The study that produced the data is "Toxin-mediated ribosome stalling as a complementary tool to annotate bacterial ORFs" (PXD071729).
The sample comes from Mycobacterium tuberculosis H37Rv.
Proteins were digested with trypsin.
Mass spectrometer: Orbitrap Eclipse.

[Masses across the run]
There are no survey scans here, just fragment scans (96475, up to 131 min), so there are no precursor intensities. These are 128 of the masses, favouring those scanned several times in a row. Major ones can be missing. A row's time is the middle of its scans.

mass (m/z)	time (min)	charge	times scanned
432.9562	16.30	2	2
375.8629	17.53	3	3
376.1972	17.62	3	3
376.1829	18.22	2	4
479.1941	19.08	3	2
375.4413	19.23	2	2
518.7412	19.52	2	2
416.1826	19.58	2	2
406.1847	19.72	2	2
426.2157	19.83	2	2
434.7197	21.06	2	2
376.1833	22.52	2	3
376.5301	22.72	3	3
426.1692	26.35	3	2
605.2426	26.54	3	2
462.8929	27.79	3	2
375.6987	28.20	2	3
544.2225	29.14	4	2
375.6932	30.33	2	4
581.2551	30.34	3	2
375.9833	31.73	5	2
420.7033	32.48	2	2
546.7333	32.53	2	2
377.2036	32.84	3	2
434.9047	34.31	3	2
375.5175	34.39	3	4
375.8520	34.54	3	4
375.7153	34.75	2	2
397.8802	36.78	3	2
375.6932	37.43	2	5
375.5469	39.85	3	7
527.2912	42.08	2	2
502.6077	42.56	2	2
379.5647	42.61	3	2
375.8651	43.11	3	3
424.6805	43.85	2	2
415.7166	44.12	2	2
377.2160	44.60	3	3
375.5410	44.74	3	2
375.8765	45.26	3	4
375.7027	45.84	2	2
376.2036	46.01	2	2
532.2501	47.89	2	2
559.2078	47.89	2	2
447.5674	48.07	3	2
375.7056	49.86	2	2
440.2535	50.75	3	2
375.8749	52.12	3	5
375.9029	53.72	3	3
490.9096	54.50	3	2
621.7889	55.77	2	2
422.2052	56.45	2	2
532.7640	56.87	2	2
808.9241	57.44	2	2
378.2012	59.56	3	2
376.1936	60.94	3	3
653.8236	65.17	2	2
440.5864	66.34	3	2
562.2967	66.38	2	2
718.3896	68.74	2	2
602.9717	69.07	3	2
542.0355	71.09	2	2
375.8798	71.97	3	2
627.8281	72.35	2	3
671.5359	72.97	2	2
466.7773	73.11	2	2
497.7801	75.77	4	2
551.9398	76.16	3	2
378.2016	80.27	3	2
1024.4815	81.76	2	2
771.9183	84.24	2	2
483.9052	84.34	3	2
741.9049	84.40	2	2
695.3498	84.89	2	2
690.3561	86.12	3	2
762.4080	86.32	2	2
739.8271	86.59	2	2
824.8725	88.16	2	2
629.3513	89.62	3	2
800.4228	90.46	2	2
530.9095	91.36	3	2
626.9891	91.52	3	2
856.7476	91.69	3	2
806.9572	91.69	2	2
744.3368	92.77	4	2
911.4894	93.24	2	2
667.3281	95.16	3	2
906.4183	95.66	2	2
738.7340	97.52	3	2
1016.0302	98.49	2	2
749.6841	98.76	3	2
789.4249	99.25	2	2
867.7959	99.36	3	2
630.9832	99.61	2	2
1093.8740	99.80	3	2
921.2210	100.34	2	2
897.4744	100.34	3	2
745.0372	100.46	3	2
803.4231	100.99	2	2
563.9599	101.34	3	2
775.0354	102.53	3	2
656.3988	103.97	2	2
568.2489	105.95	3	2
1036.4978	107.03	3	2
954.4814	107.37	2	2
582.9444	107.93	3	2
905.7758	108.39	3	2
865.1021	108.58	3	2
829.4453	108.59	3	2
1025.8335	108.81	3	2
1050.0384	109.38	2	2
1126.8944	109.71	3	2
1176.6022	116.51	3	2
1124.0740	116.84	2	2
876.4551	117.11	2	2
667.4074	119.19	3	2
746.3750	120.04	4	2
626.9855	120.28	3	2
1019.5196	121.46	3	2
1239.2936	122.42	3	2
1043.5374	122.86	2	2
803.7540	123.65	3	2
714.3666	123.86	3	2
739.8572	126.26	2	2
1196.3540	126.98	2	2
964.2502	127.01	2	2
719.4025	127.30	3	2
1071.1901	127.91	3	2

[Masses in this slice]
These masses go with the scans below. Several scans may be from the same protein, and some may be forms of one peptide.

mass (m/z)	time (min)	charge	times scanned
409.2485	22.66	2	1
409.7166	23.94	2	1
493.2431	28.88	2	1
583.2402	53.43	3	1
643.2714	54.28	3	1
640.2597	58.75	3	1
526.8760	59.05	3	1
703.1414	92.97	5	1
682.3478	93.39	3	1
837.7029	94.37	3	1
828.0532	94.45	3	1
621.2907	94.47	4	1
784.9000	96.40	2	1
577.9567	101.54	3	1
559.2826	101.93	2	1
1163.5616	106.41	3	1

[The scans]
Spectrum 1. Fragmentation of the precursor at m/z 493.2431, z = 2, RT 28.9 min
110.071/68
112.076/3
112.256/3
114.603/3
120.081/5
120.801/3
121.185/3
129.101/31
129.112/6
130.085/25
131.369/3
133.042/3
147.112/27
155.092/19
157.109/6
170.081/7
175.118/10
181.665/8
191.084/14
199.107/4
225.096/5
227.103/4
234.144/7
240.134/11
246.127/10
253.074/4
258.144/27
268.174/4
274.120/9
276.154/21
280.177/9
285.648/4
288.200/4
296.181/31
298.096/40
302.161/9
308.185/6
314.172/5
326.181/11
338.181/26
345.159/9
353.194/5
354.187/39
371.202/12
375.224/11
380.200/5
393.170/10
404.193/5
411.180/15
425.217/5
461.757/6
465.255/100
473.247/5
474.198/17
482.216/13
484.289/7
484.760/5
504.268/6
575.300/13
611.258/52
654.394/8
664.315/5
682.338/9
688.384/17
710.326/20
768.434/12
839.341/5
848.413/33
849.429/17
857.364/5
Peak labels: 110.071 is imm H | 129.101 is y1-H2O | 130.085 is y1-NH3 | 133.042 is imm C(cam) | 147.112 is y1 | 246.127 is int. C[Carbamidomethyl]I-CO | 258.144 is y2-H2O | 274.120 is int. C[Carbamidomethyl]I | 276.154 is y2 | 298.096 is b2 | 314.172 is int. IAE | 345.159 is int. C[Carbamidomethyl]IA | 375.224 is y3 | 393.170 is b3-H2O | 411.180 is b3 | 474.198 is int. C[Carbamidomethyl]IAE | 482.216 is b4 | 504.268 is y4 | 575.300 is y5 | 611.258 is b5 | 688.384 is y6 | 710.326 is b6 | 848.413 is y7
Proposed peptide: HC[Carbamidomethyl]IAEVEK 99%
Protein: Albumin (ALB, P02769, Bos taurus), a common contaminant

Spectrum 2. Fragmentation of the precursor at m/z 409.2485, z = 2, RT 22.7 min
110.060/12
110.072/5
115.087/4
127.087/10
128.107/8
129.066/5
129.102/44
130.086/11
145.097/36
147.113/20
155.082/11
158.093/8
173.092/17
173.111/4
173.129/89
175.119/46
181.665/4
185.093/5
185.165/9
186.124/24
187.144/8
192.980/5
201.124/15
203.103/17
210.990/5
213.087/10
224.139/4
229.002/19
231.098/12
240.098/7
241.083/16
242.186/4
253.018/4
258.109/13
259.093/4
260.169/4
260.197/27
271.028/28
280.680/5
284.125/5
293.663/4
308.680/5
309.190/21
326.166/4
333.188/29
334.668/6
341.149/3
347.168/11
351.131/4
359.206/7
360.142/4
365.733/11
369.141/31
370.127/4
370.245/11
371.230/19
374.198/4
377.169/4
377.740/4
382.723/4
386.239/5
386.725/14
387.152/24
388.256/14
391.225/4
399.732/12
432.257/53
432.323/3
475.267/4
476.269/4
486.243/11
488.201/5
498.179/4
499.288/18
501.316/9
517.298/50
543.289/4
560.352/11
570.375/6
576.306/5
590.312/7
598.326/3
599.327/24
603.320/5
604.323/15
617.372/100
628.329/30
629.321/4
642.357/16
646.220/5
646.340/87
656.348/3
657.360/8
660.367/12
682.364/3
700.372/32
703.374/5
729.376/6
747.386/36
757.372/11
Peak labels: 158.093 is y1-NH3 | 173.129 is a2 | 175.119 is y1 | 201.124 is b2 | 280.680 is y5^2 | 309.190 is y6^2 | 333.188 is y3 | 365.733 is y7^2 | 386.239 is b4 | 432.257 is y4 | 560.352 is y5 | 617.372 is y6
Proposed peptide: SLGKVGTR 99%
Protein: Albumin (ALB, P02769, Bos taurus), a common contaminant
Likely also present: ATEEQLK [z=2] - 147.113 is y1 | 173.092 is b2 | 260.197 is y2 | 388.256 is y3 | 517.298 is y4 | 646.340 is y5 | 747.386 is y6

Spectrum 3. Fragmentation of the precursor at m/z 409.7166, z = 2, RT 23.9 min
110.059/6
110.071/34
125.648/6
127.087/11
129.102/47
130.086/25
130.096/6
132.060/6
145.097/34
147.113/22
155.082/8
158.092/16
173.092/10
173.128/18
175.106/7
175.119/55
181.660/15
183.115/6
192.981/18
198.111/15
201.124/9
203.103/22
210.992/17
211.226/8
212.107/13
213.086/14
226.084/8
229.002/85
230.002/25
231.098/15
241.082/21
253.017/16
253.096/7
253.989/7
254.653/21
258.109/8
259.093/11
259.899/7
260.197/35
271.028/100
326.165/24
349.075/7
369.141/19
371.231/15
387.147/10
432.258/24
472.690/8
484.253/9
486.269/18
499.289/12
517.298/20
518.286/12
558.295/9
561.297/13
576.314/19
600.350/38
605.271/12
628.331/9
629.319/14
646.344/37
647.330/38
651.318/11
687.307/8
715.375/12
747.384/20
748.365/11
Peak labels: 129.102 is y1-H2O | 130.086 is y1-NH3 | 145.097 is a2 | 147.113 is y1 | 155.082 is b2-H2O | 173.092 is b2 | 260.197 is y2 | 371.231 is y3-NH3 | 499.289 is y4-H2O | 517.298 is y4 | 628.331 is y5-H2O | 629.319 is y5-NH3 | 646.344 is y5 | 747.384 is y6
Proposed peptide: ATEEQLK 99%
Protein: Albumin (ALB, P02769, Bos taurus), a common contaminant

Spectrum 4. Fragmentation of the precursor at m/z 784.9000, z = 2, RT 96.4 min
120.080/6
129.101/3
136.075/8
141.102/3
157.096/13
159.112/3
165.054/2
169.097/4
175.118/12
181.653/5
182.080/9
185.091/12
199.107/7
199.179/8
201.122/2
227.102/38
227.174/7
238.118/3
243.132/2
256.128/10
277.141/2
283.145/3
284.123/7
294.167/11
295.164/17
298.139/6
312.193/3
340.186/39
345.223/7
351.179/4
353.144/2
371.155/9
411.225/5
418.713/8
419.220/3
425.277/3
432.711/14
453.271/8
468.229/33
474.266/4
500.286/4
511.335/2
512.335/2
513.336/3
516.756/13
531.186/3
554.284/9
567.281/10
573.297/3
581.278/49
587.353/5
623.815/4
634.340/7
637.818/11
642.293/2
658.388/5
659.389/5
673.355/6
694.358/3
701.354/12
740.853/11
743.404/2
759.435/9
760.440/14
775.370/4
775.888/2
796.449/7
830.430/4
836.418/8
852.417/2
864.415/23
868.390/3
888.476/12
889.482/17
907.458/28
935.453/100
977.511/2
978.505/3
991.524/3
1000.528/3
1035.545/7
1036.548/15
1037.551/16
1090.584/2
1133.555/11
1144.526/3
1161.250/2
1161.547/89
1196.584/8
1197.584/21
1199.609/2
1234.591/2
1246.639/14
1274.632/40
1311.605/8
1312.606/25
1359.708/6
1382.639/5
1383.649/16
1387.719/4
Peak labels: 120.080 is imm F | 136.075 is imm Y | 141.102 is int. AP-CO | 169.097 is int. AP | 182.080 is y1 | 199.107 is int. PE-CO | 199.179 is int. LL-CO | 227.102 is int. PE | 227.174 is int. LL | 243.132 is int. EL | 277.141 is b2-NH3 | 294.167 is b2 | 295.164 is y2 | 298.139 is int. APE | 340.186 is int. PEL | 411.225 is int. APEL | 432.711 is b6^2 | 453.271 is int. PELL | 468.229 is b7^2 | 516.756 is b8^2 | 554.284 is b4 | 581.278 is b9^2 | 634.340 is y5 | 637.818 is b10^2 | 642.293 is int. PYFYA | 673.355 is a5 | 694.358 is b11^2 | 701.354 is b5 | 775.888 is precursor-H2O^2 | 836.418 is a6 | 864.415 is b6 | 907.458 is a7 | 935.453 is b7 | 1133.555 is a9 | 1144.526 is b9-NH3 | 1161.547 is b9 | 1246.639 is a10 | 1274.632 is b10 | 1387.719 is b11
Proposed peptide: RHPYFYAPELLY 99%
Protein: Albumin (ALB, P02769, Bos taurus), a common contaminant

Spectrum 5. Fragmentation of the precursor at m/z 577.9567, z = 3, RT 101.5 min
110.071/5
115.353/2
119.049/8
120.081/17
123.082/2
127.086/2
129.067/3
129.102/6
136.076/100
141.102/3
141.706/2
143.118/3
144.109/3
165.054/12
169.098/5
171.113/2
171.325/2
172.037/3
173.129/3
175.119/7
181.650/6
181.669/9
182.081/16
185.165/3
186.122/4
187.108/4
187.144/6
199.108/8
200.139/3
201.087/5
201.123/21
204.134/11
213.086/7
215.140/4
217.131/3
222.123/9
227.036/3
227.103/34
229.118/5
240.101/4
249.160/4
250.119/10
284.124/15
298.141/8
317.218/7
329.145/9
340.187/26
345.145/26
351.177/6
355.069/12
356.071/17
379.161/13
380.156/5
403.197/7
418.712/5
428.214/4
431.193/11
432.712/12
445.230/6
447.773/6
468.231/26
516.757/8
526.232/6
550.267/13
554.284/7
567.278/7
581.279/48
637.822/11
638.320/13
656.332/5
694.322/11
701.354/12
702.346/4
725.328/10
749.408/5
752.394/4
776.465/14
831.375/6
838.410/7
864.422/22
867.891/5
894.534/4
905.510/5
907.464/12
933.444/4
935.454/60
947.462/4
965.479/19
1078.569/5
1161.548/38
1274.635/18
Compared with scan 4, this peptide measures about 163.06 Da heavier. Recurring here: scan 4's b7, b7^2, b8^2, b9, b9^2, b10, b10^2 and y1.
Peak labels: 110.071 is imm H | 120.081 is imm F | 136.076 is imm Y | 141.102 is int. AP-CO | 169.098 is int. AP | 182.081 is y1 | 187.108 is b3-H2O^2 | 199.108 is int. PE-CO | 227.103 is int. PE | 298.141 is int. APE | 340.187 is int. PEL | 345.145 is y2 | 351.177 is b5^2 | 432.712 is b6^2 | 468.231 is b7^2 | 516.757 is b8^2 | 554.284 is b4 | 581.279 is b9^2 | 637.822 is b10^2 | 638.320 is b10^2 isotope | 701.354 is b5 | 864.422 is b6 | 907.464 is a7 | 935.454 is b7 | 1161.548 is b9 | 1274.635 is b10
Proposed peptide: RHPYFYAPELLYY 99%
Protein: Albumin (ALB, P02769, Bos taurus), a common contaminant

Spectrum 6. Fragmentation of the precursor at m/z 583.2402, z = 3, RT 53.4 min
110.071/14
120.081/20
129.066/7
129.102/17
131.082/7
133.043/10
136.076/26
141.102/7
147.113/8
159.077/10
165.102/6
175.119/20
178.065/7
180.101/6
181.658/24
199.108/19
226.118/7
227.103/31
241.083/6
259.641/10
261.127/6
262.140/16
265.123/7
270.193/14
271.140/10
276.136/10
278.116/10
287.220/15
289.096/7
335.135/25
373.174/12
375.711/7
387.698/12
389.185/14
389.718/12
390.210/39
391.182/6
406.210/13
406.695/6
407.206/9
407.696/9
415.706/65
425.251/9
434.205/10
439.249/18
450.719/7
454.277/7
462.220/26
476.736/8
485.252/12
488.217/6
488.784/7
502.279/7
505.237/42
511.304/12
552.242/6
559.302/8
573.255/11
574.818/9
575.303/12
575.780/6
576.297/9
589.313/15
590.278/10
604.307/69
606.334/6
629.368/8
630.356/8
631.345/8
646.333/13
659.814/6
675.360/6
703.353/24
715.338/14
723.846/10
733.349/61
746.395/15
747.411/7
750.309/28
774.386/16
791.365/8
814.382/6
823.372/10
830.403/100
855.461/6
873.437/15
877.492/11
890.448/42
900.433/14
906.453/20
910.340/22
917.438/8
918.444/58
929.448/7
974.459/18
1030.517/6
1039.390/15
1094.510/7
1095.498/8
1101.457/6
Peak labels: 120.081 is imm F | 129.102 is y1-H2O | 133.043 is imm C(cam) | 136.076 is imm Y | 147.113 is y1 | 262.140 is y2 | 278.116 is b2 | 335.135 is b3 | 373.174 is y3-H2O | 391.182 is y3 | 406.210 is a4 | 434.205 is b4 | 462.220 is y4 | 573.255 is y5-NH3 | 590.278 is y5 | 750.309 is y6 | 910.340 is y7 | 1039.390 is y8
Proposed peptide: YNGVFQEC[Carbamidomethyl]C[Carbamidomethyl]QAEDK 99%
Protein: Albumin (ALB, P02769, Bos taurus), a common contaminant

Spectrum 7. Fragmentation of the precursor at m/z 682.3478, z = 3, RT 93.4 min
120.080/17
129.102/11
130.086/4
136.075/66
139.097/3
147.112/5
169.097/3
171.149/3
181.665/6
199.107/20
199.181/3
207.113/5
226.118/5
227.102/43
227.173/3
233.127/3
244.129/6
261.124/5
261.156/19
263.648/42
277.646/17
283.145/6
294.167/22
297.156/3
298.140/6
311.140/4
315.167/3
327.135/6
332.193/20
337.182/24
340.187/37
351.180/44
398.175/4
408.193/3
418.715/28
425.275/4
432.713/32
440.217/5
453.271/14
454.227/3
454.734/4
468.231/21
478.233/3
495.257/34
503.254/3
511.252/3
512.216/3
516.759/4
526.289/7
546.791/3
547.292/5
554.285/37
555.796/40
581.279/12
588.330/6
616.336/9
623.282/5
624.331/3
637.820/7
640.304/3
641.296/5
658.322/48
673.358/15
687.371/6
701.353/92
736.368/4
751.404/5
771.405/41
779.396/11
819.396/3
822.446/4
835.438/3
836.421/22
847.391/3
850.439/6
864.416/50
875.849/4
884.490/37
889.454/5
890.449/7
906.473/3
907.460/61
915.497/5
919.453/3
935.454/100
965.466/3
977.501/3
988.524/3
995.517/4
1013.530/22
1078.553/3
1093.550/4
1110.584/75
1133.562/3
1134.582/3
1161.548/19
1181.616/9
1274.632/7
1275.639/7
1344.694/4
Relative to scan 5, this peptide measures about 313.17 Da heavier. The peaks in common include scan 5's b6^2, b7, b7^2, b8^2, b9, b9^2, b10 and b10^2. Shifted by that mass: that scan's y1 to 495.257 (y4 here), y2 to 658.322 (y5 here).
Peak labels: 120.080 is imm F | 129.102 is y1-H2O | 130.086 is y1-NH3 | 136.075 is imm Y | 147.112 is y1 | 169.097 is int. AP | 199.107 is int. PE-CO | 227.102 is int. PE | 233.127 is int. PY-CO | 244.129 is y2-NH3 | 261.124 is int. PY | 261.156 is y2 | 277.646 is b4^2 | 283.145 is int. YF-CO | 294.167 is b2 | 298.140 is int. APE | 311.140 is int. YF | 315.167 is y3-NH3 | 327.135 is int. YY | 332.193 is y3 | 340.187 is int. PEL | 351.180 is b5^2 | 408.193 is int. PYF | 432.713 is b6^2 | 440.217 is int. LYY | 453.271 is int. PELL | 468.231 is b7^2 | 478.233 is y4-NH3 | 495.257 is y4 | 511.252 is int. LYYA | 512.216 is int. YYAN | 516.759 is b8^2 | 526.289 is a4 | 546.791 is y9-H2O^2 | 554.285 is b4 | 555.796 is y9^2 | 581.279 is b9^2 | 616.336 is int. PELLY | 637.820 is b10^2 | 641.296 is y5-NH3 | 658.322 is y5 | 673.358 is a5 | 701.353 is b5 | 771.405 is y6 | 779.396 is int. PELLYY | 819.396 is y13-NH3^2 | 836.421 is a6 | 847.391 is b6-NH3 | 864.416 is b6 | 884.490 is y7 | 907.460 is a7 | 935.454 is b7 | 995.517 is y8-H2O | 1013.530 is y8 | 1093.550 is y9-NH3 | 1110.584 is y9 | 1133.562 is a9 | 1161.548 is b9 | 1181.616 is y10 | 1274.632 is b10 | 1275.639 is b10 isotope | 1344.694 is y11
Proposed peptide: RHPYFYAPELLYYANK 99%
Protein: Albumin (ALB, P02769, Bos taurus), a common contaminant

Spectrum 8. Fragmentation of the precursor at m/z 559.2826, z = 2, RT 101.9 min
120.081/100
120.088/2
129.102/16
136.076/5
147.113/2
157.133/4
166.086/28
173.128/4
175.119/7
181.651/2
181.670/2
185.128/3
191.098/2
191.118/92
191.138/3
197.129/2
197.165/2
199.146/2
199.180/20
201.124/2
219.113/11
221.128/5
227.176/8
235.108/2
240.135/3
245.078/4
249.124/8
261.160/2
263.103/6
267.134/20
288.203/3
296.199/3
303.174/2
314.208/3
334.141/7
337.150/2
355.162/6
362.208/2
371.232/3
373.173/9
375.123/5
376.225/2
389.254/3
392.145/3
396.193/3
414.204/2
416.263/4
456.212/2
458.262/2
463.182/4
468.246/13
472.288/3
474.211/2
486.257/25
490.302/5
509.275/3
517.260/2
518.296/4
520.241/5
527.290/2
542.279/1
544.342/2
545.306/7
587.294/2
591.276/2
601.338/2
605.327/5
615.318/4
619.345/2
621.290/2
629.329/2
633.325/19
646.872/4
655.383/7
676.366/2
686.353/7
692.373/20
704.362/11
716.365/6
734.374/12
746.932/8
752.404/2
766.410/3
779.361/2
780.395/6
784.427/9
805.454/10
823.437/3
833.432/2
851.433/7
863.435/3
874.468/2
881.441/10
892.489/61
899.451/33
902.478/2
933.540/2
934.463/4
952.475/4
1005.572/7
Peak labels: 120.081 is imm F | 166.086 is y1 | 191.118 is a2 | 219.113 is b2 | 235.108 is int. FD-CO | 245.078 is int. DE | 249.124 is y2-H2O | 261.160 is int. LF | 263.103 is int. FD | 267.134 is y2 | 334.141 is b3 | 355.162 is int. DEK-H2O | 362.208 is int. LFT | 371.232 is int. EKL | 373.173 is int. DEK | 389.254 is int. KLF | 392.145 is int. FDE | 396.193 is y3-H2O | 414.204 is y3 | 463.182 is b4 | 486.257 is int. DEKL | 490.302 is int. KLFT | 509.275 is y4-H2O | 518.296 is int. EKLF | 520.241 is int. FDEK | 527.290 is y4 | 591.276 is b5 | 655.383 is y5 | 676.366 is a6 | 686.353 is b6-H2O | 704.362 is b6 | 766.410 is y6-H2O | 784.427 is y6 | 823.437 is a7 | 851.433 is b7 | 881.441 is y7-H2O | 899.451 is y7 | 934.463 is b8-H2O | 952.475 is b8
Proposed peptide: AFDEKLFTF 99%
Protein: Albumin (ALB, P02769, Bos taurus), a common contaminant

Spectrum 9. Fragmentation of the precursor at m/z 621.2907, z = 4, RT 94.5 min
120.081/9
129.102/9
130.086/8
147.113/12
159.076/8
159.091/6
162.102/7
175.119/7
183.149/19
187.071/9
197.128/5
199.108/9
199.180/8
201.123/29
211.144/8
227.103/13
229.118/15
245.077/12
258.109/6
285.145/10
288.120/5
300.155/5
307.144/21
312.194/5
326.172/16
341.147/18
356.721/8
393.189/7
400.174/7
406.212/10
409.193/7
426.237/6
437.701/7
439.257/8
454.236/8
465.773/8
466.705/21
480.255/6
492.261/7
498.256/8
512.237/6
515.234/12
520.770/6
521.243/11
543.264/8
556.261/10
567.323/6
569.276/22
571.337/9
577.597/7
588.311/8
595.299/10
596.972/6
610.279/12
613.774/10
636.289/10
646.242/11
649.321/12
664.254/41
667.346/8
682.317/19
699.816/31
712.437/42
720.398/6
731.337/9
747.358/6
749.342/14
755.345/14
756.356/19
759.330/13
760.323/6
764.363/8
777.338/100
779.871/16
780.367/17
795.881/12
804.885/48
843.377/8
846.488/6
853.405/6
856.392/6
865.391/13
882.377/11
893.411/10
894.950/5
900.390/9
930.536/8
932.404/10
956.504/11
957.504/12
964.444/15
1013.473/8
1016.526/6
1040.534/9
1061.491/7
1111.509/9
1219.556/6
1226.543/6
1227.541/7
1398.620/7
Peak labels: 120.081 is imm F | 129.102 is y1-H2O | 130.086 is y1-NH3 | 147.113 is y1 | 159.076 is a2 | 183.149 is int. IP-CO | 187.071 is b2 | 211.144 is int. IP | 245.077 is int. ED | 288.120 is int. TAD | 300.155 is b3 | 307.144 is y2 | 312.194 is int. PLT | 406.212 is y3 | 498.256 is int. PLTAD | 521.243 is y4 | 556.261 is y9^2 | 569.276 is y15^3 | 613.774 is y10^2 | 646.242 is b6-H2O | 664.254 is b6 | 699.816 is y12^2 | 747.358 is y13-H2O^2 | 749.342 is a7 | 756.356 is y13^2 | 759.330 is b7-H2O | 764.363 is y6 | 777.338 is b7 | 795.881 is y14-H2O^2 | 804.885 is y14^2 | 853.405 is y15^2 | 893.411 is y7 | 964.444 is y8 | 1111.509 is y9 | 1226.543 is y10 | 1227.541 is y10 isotope | 1398.620 is y12
Proposed peptide: DAIPENLPPLTADFAEDKDVC[Carbamidomethyl]K with an aluminium ion in place of three protons (+23.958 Da); the site is not settled 90%
Protein: Albumin (ALB, P02769, Bos taurus), a common contaminant

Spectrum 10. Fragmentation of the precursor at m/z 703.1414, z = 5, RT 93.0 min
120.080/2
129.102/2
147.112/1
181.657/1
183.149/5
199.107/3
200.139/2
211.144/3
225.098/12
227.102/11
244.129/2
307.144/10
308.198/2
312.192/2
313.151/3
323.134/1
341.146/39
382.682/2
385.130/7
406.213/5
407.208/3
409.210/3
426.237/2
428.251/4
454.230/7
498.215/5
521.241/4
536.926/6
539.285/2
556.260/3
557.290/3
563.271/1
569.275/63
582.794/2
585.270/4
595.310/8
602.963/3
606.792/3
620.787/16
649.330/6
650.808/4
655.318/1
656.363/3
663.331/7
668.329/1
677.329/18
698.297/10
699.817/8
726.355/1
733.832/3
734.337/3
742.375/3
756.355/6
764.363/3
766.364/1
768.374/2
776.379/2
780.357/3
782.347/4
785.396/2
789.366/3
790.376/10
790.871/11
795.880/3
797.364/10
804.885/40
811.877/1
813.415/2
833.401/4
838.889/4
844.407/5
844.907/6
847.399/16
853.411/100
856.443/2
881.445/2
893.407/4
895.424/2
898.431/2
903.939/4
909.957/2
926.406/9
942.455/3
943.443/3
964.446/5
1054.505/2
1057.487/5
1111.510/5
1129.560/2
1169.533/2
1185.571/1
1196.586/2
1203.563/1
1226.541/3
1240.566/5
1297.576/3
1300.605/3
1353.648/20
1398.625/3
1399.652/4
Against scan 9, the neutral mass is about 1029.54 Da heavier. The peaks in common include scan 9's y9^2, y10, y12, y12^2, y13^2, y14^2, y15^2 and y15^3.
Peak labels: 120.080 is imm F | 129.102 is y1-H2O | 147.112 is y1 | 183.149 is int. IP-CO | 199.107 is int. PE-CO | 211.144 is int. IP | 225.098 is b2 | 227.102 is int. PE | 244.129 is int. KD | 307.144 is y2 | 308.198 is int. LPP | 312.192 is int. PLT | 323.134 is int. PEN-H2O | 341.146 is int. PEN | 382.682 is y6^2 | 385.130 is b3 | 406.213 is y3 | 428.251 is int. KDAI | 454.230 is int. IPEN | 498.215 is b4 | 521.241 is y4 | 536.926 is y14^3 | 556.260 is y9^2 | 569.275 is y15^3 | 585.270 is b10^2 | 595.310 is int. PPLTAD | 602.963 is b16^3 | 620.787 is b11^2 | 649.330 is y5 | 668.329 is b12-H2O^2 | 677.329 is b12^2 | 698.297 is b6 | 699.817 is y12^2 | 756.355 is y13^2 | 764.363 is y6 | 790.376 is b14^2 | 790.871 is b14^2 isotope | 795.880 is y14-H2O^2 | 797.364 is b7 | 804.885 is y14^2 | 838.889 is b15-NH3^2 | 844.407 is y15-H2O^2 | 844.907 is y15-H2O^2 isotope | 847.399 is b15^2 | 853.411 is y15^2 | 893.407 is y7 | 895.424 is b16-NH3^2 | 903.939 is b16^2 | 909.957 is y16^2 | 926.406 is b8 | 964.446 is y8 | 1054.505 is b9 | 1111.510 is y9 | 1169.533 is b10 | 1226.541 is y10 | 1240.566 is b11 | 1297.576 is y11 | 1353.648 is b12 | 1398.625 is y12
Proposed peptide: SHC[Carbamidomethyl]IAEVEKDAIPENLPPLTADFAEDKDVC[Carbamidomethyl]K 99%
Protein: Albumin (ALB, P02769, Bos taurus), a common contaminant

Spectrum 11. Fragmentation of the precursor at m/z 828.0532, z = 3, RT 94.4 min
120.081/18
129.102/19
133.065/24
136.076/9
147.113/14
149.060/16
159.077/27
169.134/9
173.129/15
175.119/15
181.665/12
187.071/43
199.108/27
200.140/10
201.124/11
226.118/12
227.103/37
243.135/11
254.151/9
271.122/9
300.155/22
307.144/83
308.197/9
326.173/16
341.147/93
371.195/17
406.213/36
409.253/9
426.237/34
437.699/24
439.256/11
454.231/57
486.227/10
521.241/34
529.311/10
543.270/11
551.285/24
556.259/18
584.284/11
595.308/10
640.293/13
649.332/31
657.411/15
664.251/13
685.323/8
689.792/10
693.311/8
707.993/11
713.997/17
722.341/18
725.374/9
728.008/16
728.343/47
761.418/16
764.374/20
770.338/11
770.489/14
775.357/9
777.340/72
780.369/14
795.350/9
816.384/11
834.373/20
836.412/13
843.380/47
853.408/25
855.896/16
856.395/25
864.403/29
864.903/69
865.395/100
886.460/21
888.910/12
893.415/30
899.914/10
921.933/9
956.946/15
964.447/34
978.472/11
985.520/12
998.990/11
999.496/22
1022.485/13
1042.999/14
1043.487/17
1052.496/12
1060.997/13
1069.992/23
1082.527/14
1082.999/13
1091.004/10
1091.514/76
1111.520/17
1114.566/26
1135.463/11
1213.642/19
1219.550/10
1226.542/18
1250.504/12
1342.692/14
The same neutral mass as scan 9, at another charge and at about the same time. Shared peaks include scan 9's y4, y6, y7, y8, y9, y9^2, y10 and y15^2.
Peak labels: 120.081 is imm F | 129.102 is y1-H2O | 147.113 is y1 | 159.077 is a2 | 187.071 is b2 | 300.155 is b3 | 307.144 is y2 | 308.197 is int. LPP | 406.213 is y3 | 521.241 is y4 | 556.259 is y9^2 | 595.308 is int. PPLTAD | 640.293 is y11-H2O^2 | 649.332 is y5 | 664.251 is b6 | 764.374 is y6 | 777.340 is b7 | 853.408 is y15^2 | 856.395 is b8-H2O | 893.415 is y7 | 964.447 is y8 | 1043.487 is y18^2 | 1082.999 is y19-H2O^2 | 1111.520 is y9 | 1226.542 is y10
Proposed peptide: DAIPENLPPLTADFAEDKDVC[Carbamidomethyl]K plus an aluminium ion in place of three protons (+23.958 Da), site not determined 90%
Protein: Albumin (ALB, P02769, Bos taurus), a common contaminant

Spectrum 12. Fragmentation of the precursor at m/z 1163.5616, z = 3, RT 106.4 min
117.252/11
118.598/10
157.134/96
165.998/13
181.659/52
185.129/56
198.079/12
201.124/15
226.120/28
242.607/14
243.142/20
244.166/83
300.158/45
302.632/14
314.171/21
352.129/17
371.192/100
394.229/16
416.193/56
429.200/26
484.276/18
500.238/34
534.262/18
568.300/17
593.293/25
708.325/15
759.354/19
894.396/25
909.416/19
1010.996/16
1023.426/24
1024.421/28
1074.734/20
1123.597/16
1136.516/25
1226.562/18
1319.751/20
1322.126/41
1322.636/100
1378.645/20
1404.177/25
Peak labels: -
Proposed peptide: unassigned

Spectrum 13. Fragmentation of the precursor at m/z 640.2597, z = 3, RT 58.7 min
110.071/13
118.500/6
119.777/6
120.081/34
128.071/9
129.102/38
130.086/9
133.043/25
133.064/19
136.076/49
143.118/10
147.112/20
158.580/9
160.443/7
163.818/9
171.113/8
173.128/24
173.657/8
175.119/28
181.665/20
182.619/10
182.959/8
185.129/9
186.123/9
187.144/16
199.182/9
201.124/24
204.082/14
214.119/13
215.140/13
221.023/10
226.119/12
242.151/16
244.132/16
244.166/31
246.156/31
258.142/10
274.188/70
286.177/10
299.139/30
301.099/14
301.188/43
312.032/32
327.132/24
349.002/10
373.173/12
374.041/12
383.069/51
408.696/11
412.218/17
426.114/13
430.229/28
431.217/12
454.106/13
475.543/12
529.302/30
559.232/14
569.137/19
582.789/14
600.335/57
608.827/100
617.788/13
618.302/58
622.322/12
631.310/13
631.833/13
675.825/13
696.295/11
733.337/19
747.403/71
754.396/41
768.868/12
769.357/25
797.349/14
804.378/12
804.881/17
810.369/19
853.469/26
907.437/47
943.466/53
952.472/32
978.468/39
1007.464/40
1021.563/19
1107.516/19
Peak labels: 120.081 is imm F | 129.102 is y1-H2O | 130.086 is y1-NH3 | 133.043 is imm C(cam) | 147.112 is y1 | 244.166 is y2 | 301.188 is y3 | 312.032 is b2 | 373.173 is int. DKE | 383.069 is b3 | 412.218 is y4-H2O | 426.114 is a4 | 430.229 is y4 | 454.106 is b4 | 529.302 is y5 | 569.137 is b5 | 600.335 is y6 | 618.302 is y11^2 | 675.825 is y12^2 | 733.337 is y13^2 | 747.403 is y7 | 804.378 is y15^2 | 804.881 is y15^2 isotope | 907.437 is y8 | 978.468 is y9 | 1107.516 is y10
Proposed peptide: C[Trioxidation]C[Carbamidomethyl]AADDKEAC[Carbamidomethyl]FAVEGPK 90%
Protein: Albumin (ALB, P02769, Bos taurus), a common contaminant

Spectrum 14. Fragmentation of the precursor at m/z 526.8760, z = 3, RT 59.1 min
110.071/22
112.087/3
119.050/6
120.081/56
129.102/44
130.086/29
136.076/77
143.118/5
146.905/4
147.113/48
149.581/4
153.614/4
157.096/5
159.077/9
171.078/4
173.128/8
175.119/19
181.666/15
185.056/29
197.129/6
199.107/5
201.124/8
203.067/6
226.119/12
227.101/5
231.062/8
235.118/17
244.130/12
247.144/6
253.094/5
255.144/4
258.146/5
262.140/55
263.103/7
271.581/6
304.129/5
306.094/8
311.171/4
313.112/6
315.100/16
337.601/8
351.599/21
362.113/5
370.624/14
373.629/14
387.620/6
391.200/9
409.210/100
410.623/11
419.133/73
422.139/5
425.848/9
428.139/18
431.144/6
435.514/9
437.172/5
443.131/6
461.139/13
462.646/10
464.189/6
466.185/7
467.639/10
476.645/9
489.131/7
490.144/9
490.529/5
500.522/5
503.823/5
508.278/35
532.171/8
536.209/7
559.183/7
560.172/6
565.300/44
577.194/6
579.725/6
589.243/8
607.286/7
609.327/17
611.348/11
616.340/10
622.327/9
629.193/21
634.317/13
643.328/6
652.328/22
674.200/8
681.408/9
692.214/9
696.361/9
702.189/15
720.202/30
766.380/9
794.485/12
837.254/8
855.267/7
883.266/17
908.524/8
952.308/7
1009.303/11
Peak labels: 110.071 is imm H | 120.081 is imm F | 129.102 is y1-H2O | 130.086 is y1-NH3 | 136.076 is imm Y | 147.113 is y1 | 173.128 is int. TV-CO | 201.124 is int. TV | 235.118 is int. PH | 244.130 is y2-H2O | 247.144 is int. VF | 262.140 is y2 | 263.103 is int. FD | 271.581 is b5-H2O^2 | 351.599 is b6-H2O^2 | 391.200 is y3-H2O | 409.210 is y3 | 461.139 is a4 | 466.185 is int. PHAC[Carbamidomethyl] | 476.645 is b8-H2O^2 | 489.131 is b4 | 508.278 is y4 | 560.172 is b5 | 609.327 is y5 | 696.361 is y6 | 702.189 is b6-H2O | 720.202 is b6 | 855.267 is a7 | 883.266 is b7
Proposed peptide: DDPHAC[Carbamidomethyl]YSTVFDK + an aluminium ion in place of three protons (+23.958 Da) (site open) 90%
Protein: Albumin (ALB, P02769, Bos taurus), a common contaminant

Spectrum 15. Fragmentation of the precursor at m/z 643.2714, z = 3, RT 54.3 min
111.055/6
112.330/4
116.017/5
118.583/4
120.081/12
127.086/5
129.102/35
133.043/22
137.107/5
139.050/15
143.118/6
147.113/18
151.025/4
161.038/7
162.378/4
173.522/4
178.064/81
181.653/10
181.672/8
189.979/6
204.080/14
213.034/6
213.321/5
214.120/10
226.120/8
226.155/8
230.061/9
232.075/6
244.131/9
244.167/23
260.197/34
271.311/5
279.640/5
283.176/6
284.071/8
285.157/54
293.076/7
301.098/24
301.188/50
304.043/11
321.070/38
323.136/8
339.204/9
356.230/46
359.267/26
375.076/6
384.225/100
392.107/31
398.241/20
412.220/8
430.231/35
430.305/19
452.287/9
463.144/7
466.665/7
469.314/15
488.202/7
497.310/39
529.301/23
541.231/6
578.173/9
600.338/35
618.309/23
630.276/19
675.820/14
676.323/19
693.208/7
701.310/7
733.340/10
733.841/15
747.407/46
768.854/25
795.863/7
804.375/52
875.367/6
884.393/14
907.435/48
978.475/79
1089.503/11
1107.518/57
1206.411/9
Relative to scan 13, this peptide measures about 9.04 Da heavier. Recurring here: scan 13's y7, y8, y9, y10, y11^2, y12^2, y13^2 and y15^2. Shifted by that mass: that scan's b2 to 321.070, b3 to 392.107, b4 to 463.144, b5 to 578.173.
Peak labels: 120.081 is imm F | 129.102 is y1-H2O | 133.043 is a1 | 147.113 is y1 | 204.080 is int. C[Carbamidomethyl]A-CO | 226.155 is y2-H2O | 232.075 is int. C[Carbamidomethyl]A | 244.131 is int. DK | 244.167 is y2 | 283.176 is y3-H2O | 293.076 is a2 | 301.188 is y3 | 321.070 is b2 | 392.107 is b3 | 412.220 is y4-H2O | 430.231 is y4 | 463.144 is b4 | 466.665 is b8-H2O^2 | 488.202 is int. DDKE | 529.301 is y5 | 578.173 is b5 | 600.338 is y6 | 618.309 is y11^2 | 675.820 is y12^2 | 676.323 is y12^2 isotope | 733.340 is y13^2 | 733.841 is y13^2 isotope | 747.407 is y7 | 768.854 is y14^2 | 795.863 is y15-NH3^2 | 804.375 is y15^2 | 884.393 is y16^2 | 907.435 is y8 | 978.475 is y9 | 1089.503 is y10-H2O | 1107.518 is y10
Proposed peptide: C[Carbamidomethyl]C[Carbamidomethyl]AADDKEAC[Carbamidomethyl]FAVEGPK 99%
Protein: Albumin (ALB, P02769, Bos taurus), a common contaminant

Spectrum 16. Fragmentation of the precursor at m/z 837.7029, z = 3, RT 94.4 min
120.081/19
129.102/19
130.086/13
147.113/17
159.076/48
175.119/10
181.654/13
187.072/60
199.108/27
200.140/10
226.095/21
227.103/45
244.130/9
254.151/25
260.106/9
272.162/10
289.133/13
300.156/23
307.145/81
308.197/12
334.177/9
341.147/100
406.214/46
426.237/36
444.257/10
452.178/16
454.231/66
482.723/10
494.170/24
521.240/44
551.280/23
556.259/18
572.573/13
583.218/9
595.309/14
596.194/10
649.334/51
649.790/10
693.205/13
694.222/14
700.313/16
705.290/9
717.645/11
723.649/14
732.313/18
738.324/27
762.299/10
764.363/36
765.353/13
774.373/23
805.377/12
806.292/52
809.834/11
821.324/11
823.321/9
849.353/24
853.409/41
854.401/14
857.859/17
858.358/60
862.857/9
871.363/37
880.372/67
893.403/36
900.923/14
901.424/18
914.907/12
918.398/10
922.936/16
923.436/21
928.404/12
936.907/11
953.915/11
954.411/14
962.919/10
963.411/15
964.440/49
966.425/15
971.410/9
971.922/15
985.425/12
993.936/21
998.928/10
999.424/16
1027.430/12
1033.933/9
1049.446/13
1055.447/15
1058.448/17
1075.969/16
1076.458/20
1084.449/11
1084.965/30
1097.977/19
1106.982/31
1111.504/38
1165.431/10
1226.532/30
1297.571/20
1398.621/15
Against scan 11, the neutral mass is about 28.95 Da heavier. Shared peaks include scan 11's y5, y6, y7, y8, y9, y9^2, y10 and y15^2. Moved by the same mass: scan 11's b6 to 693.205, b7 to 806.292.
Peak labels: 120.081 is imm F | 129.102 is y1-H2O | 130.086 is y1-NH3 | 147.113 is y1 | 159.076 is a2 | 187.072 is b2 | 272.162 is a3 | 289.133 is y2-H2O | 300.156 is b3 | 307.145 is y2 | 308.197 is int. LPP | 406.214 is y3 | 482.723 is y8^2 | 521.240 is y4 | 556.259 is y9^2 | 595.309 is int. PPLTAD | 649.334 is y5 | 693.205 is b6 | 764.363 is y6 | 806.292 is b7 | 853.409 is y15^2 | 893.403 is y7 | 964.440 is y8 | 1049.446 is y18-NH3^2 | 1111.504 is y9 | 1226.532 is y10 | 1297.571 is y11 | 1398.621 is y12
Proposed peptide: DAIPENLPPLTADFAEDKDVC[Carbamidomethyl]K, carrying an iron(III) ion in place of three protons (+52.911 Da) at an undetermined site 90%
Protein: Albumin (ALB, P02769, Bos taurus), a common contaminant

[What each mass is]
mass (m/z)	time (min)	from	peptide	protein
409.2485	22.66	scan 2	SLGKVGTR	ALB of Bos taurus, a contaminant
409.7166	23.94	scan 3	ATEEQLK	ALB of Bos taurus, a contaminant
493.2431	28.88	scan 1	HC[Carbamidomethyl]IAEVEK	ALB of Bos taurus, a contaminant
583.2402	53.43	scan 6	YNGVFQEC[Carbamidomethyl]C[Carbamidomethyl]QAEDK	ALB of Bos taurus, a contaminant
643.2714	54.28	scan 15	C[Carbamidomethyl]C[Carbamidomethyl]AADDKEAC[Carbamidomethyl]FAVEGPK	ALB of Bos taurus, a contaminant
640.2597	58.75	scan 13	C[Trioxidation]C[Carbamidomethyl]AADDKEAC[Carbamidomethyl]FAVEGPK	ALB of Bos taurus, a contaminant
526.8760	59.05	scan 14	DDPHAC[Carbamidomethyl]YSTVFDK with an aluminium ion in place of three protons (+23.958 Da) (unlocalised)	ALB of Bos taurus, a contaminant
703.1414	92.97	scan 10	SHC[Carbamidomethyl]IAEVEKDAIPENLPPLTADFAEDKDVC[Carbamidomethyl]K	ALB of Bos taurus, a contaminant
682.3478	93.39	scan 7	RHPYFYAPELLYYANK	ALB of Bos taurus, a contaminant
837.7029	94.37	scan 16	DAIPENLPPLTADFAEDKDVC[Carbamidomethyl]K with an iron(III) ion in place of three protons (+52.911 Da) (unlocalised)	ALB of Bos taurus, a contaminant
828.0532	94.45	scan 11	DAIPENLPPLTADFAEDKDVC[Carbamidomethyl]K with an aluminium ion in place of three protons (+23.958 Da) (unlocalised)	ALB of Bos taurus, a contaminant
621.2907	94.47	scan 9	DAIPENLPPLTADFAEDKDVC[Carbamidomethyl]K, carrying an aluminium ion in place of three protons (+23.958 Da) at an undetermined site	ALB of Bos taurus, a contaminant
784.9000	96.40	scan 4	RHPYFYAPELLY	ALB of Bos taurus, a contaminant
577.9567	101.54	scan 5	RHPYFYAPELLYY	ALB of Bos taurus, a contaminant
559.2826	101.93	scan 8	AFDEKLFTF	ALB of Bos taurus, a contaminant
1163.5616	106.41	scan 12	unknown	-

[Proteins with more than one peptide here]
- Scans 1, 2, 3, 4, 5, 6, 7, 8, 9, 10, 11, 13, 14, 15 and 16: 12 peptides of Albumin (ALB, P02769, Bos taurus), a common contaminant. These scans cover residues 168-197, 310-340, 387-399, 452-459, 524-532, 562-568 and 581-597 of its 607 residues.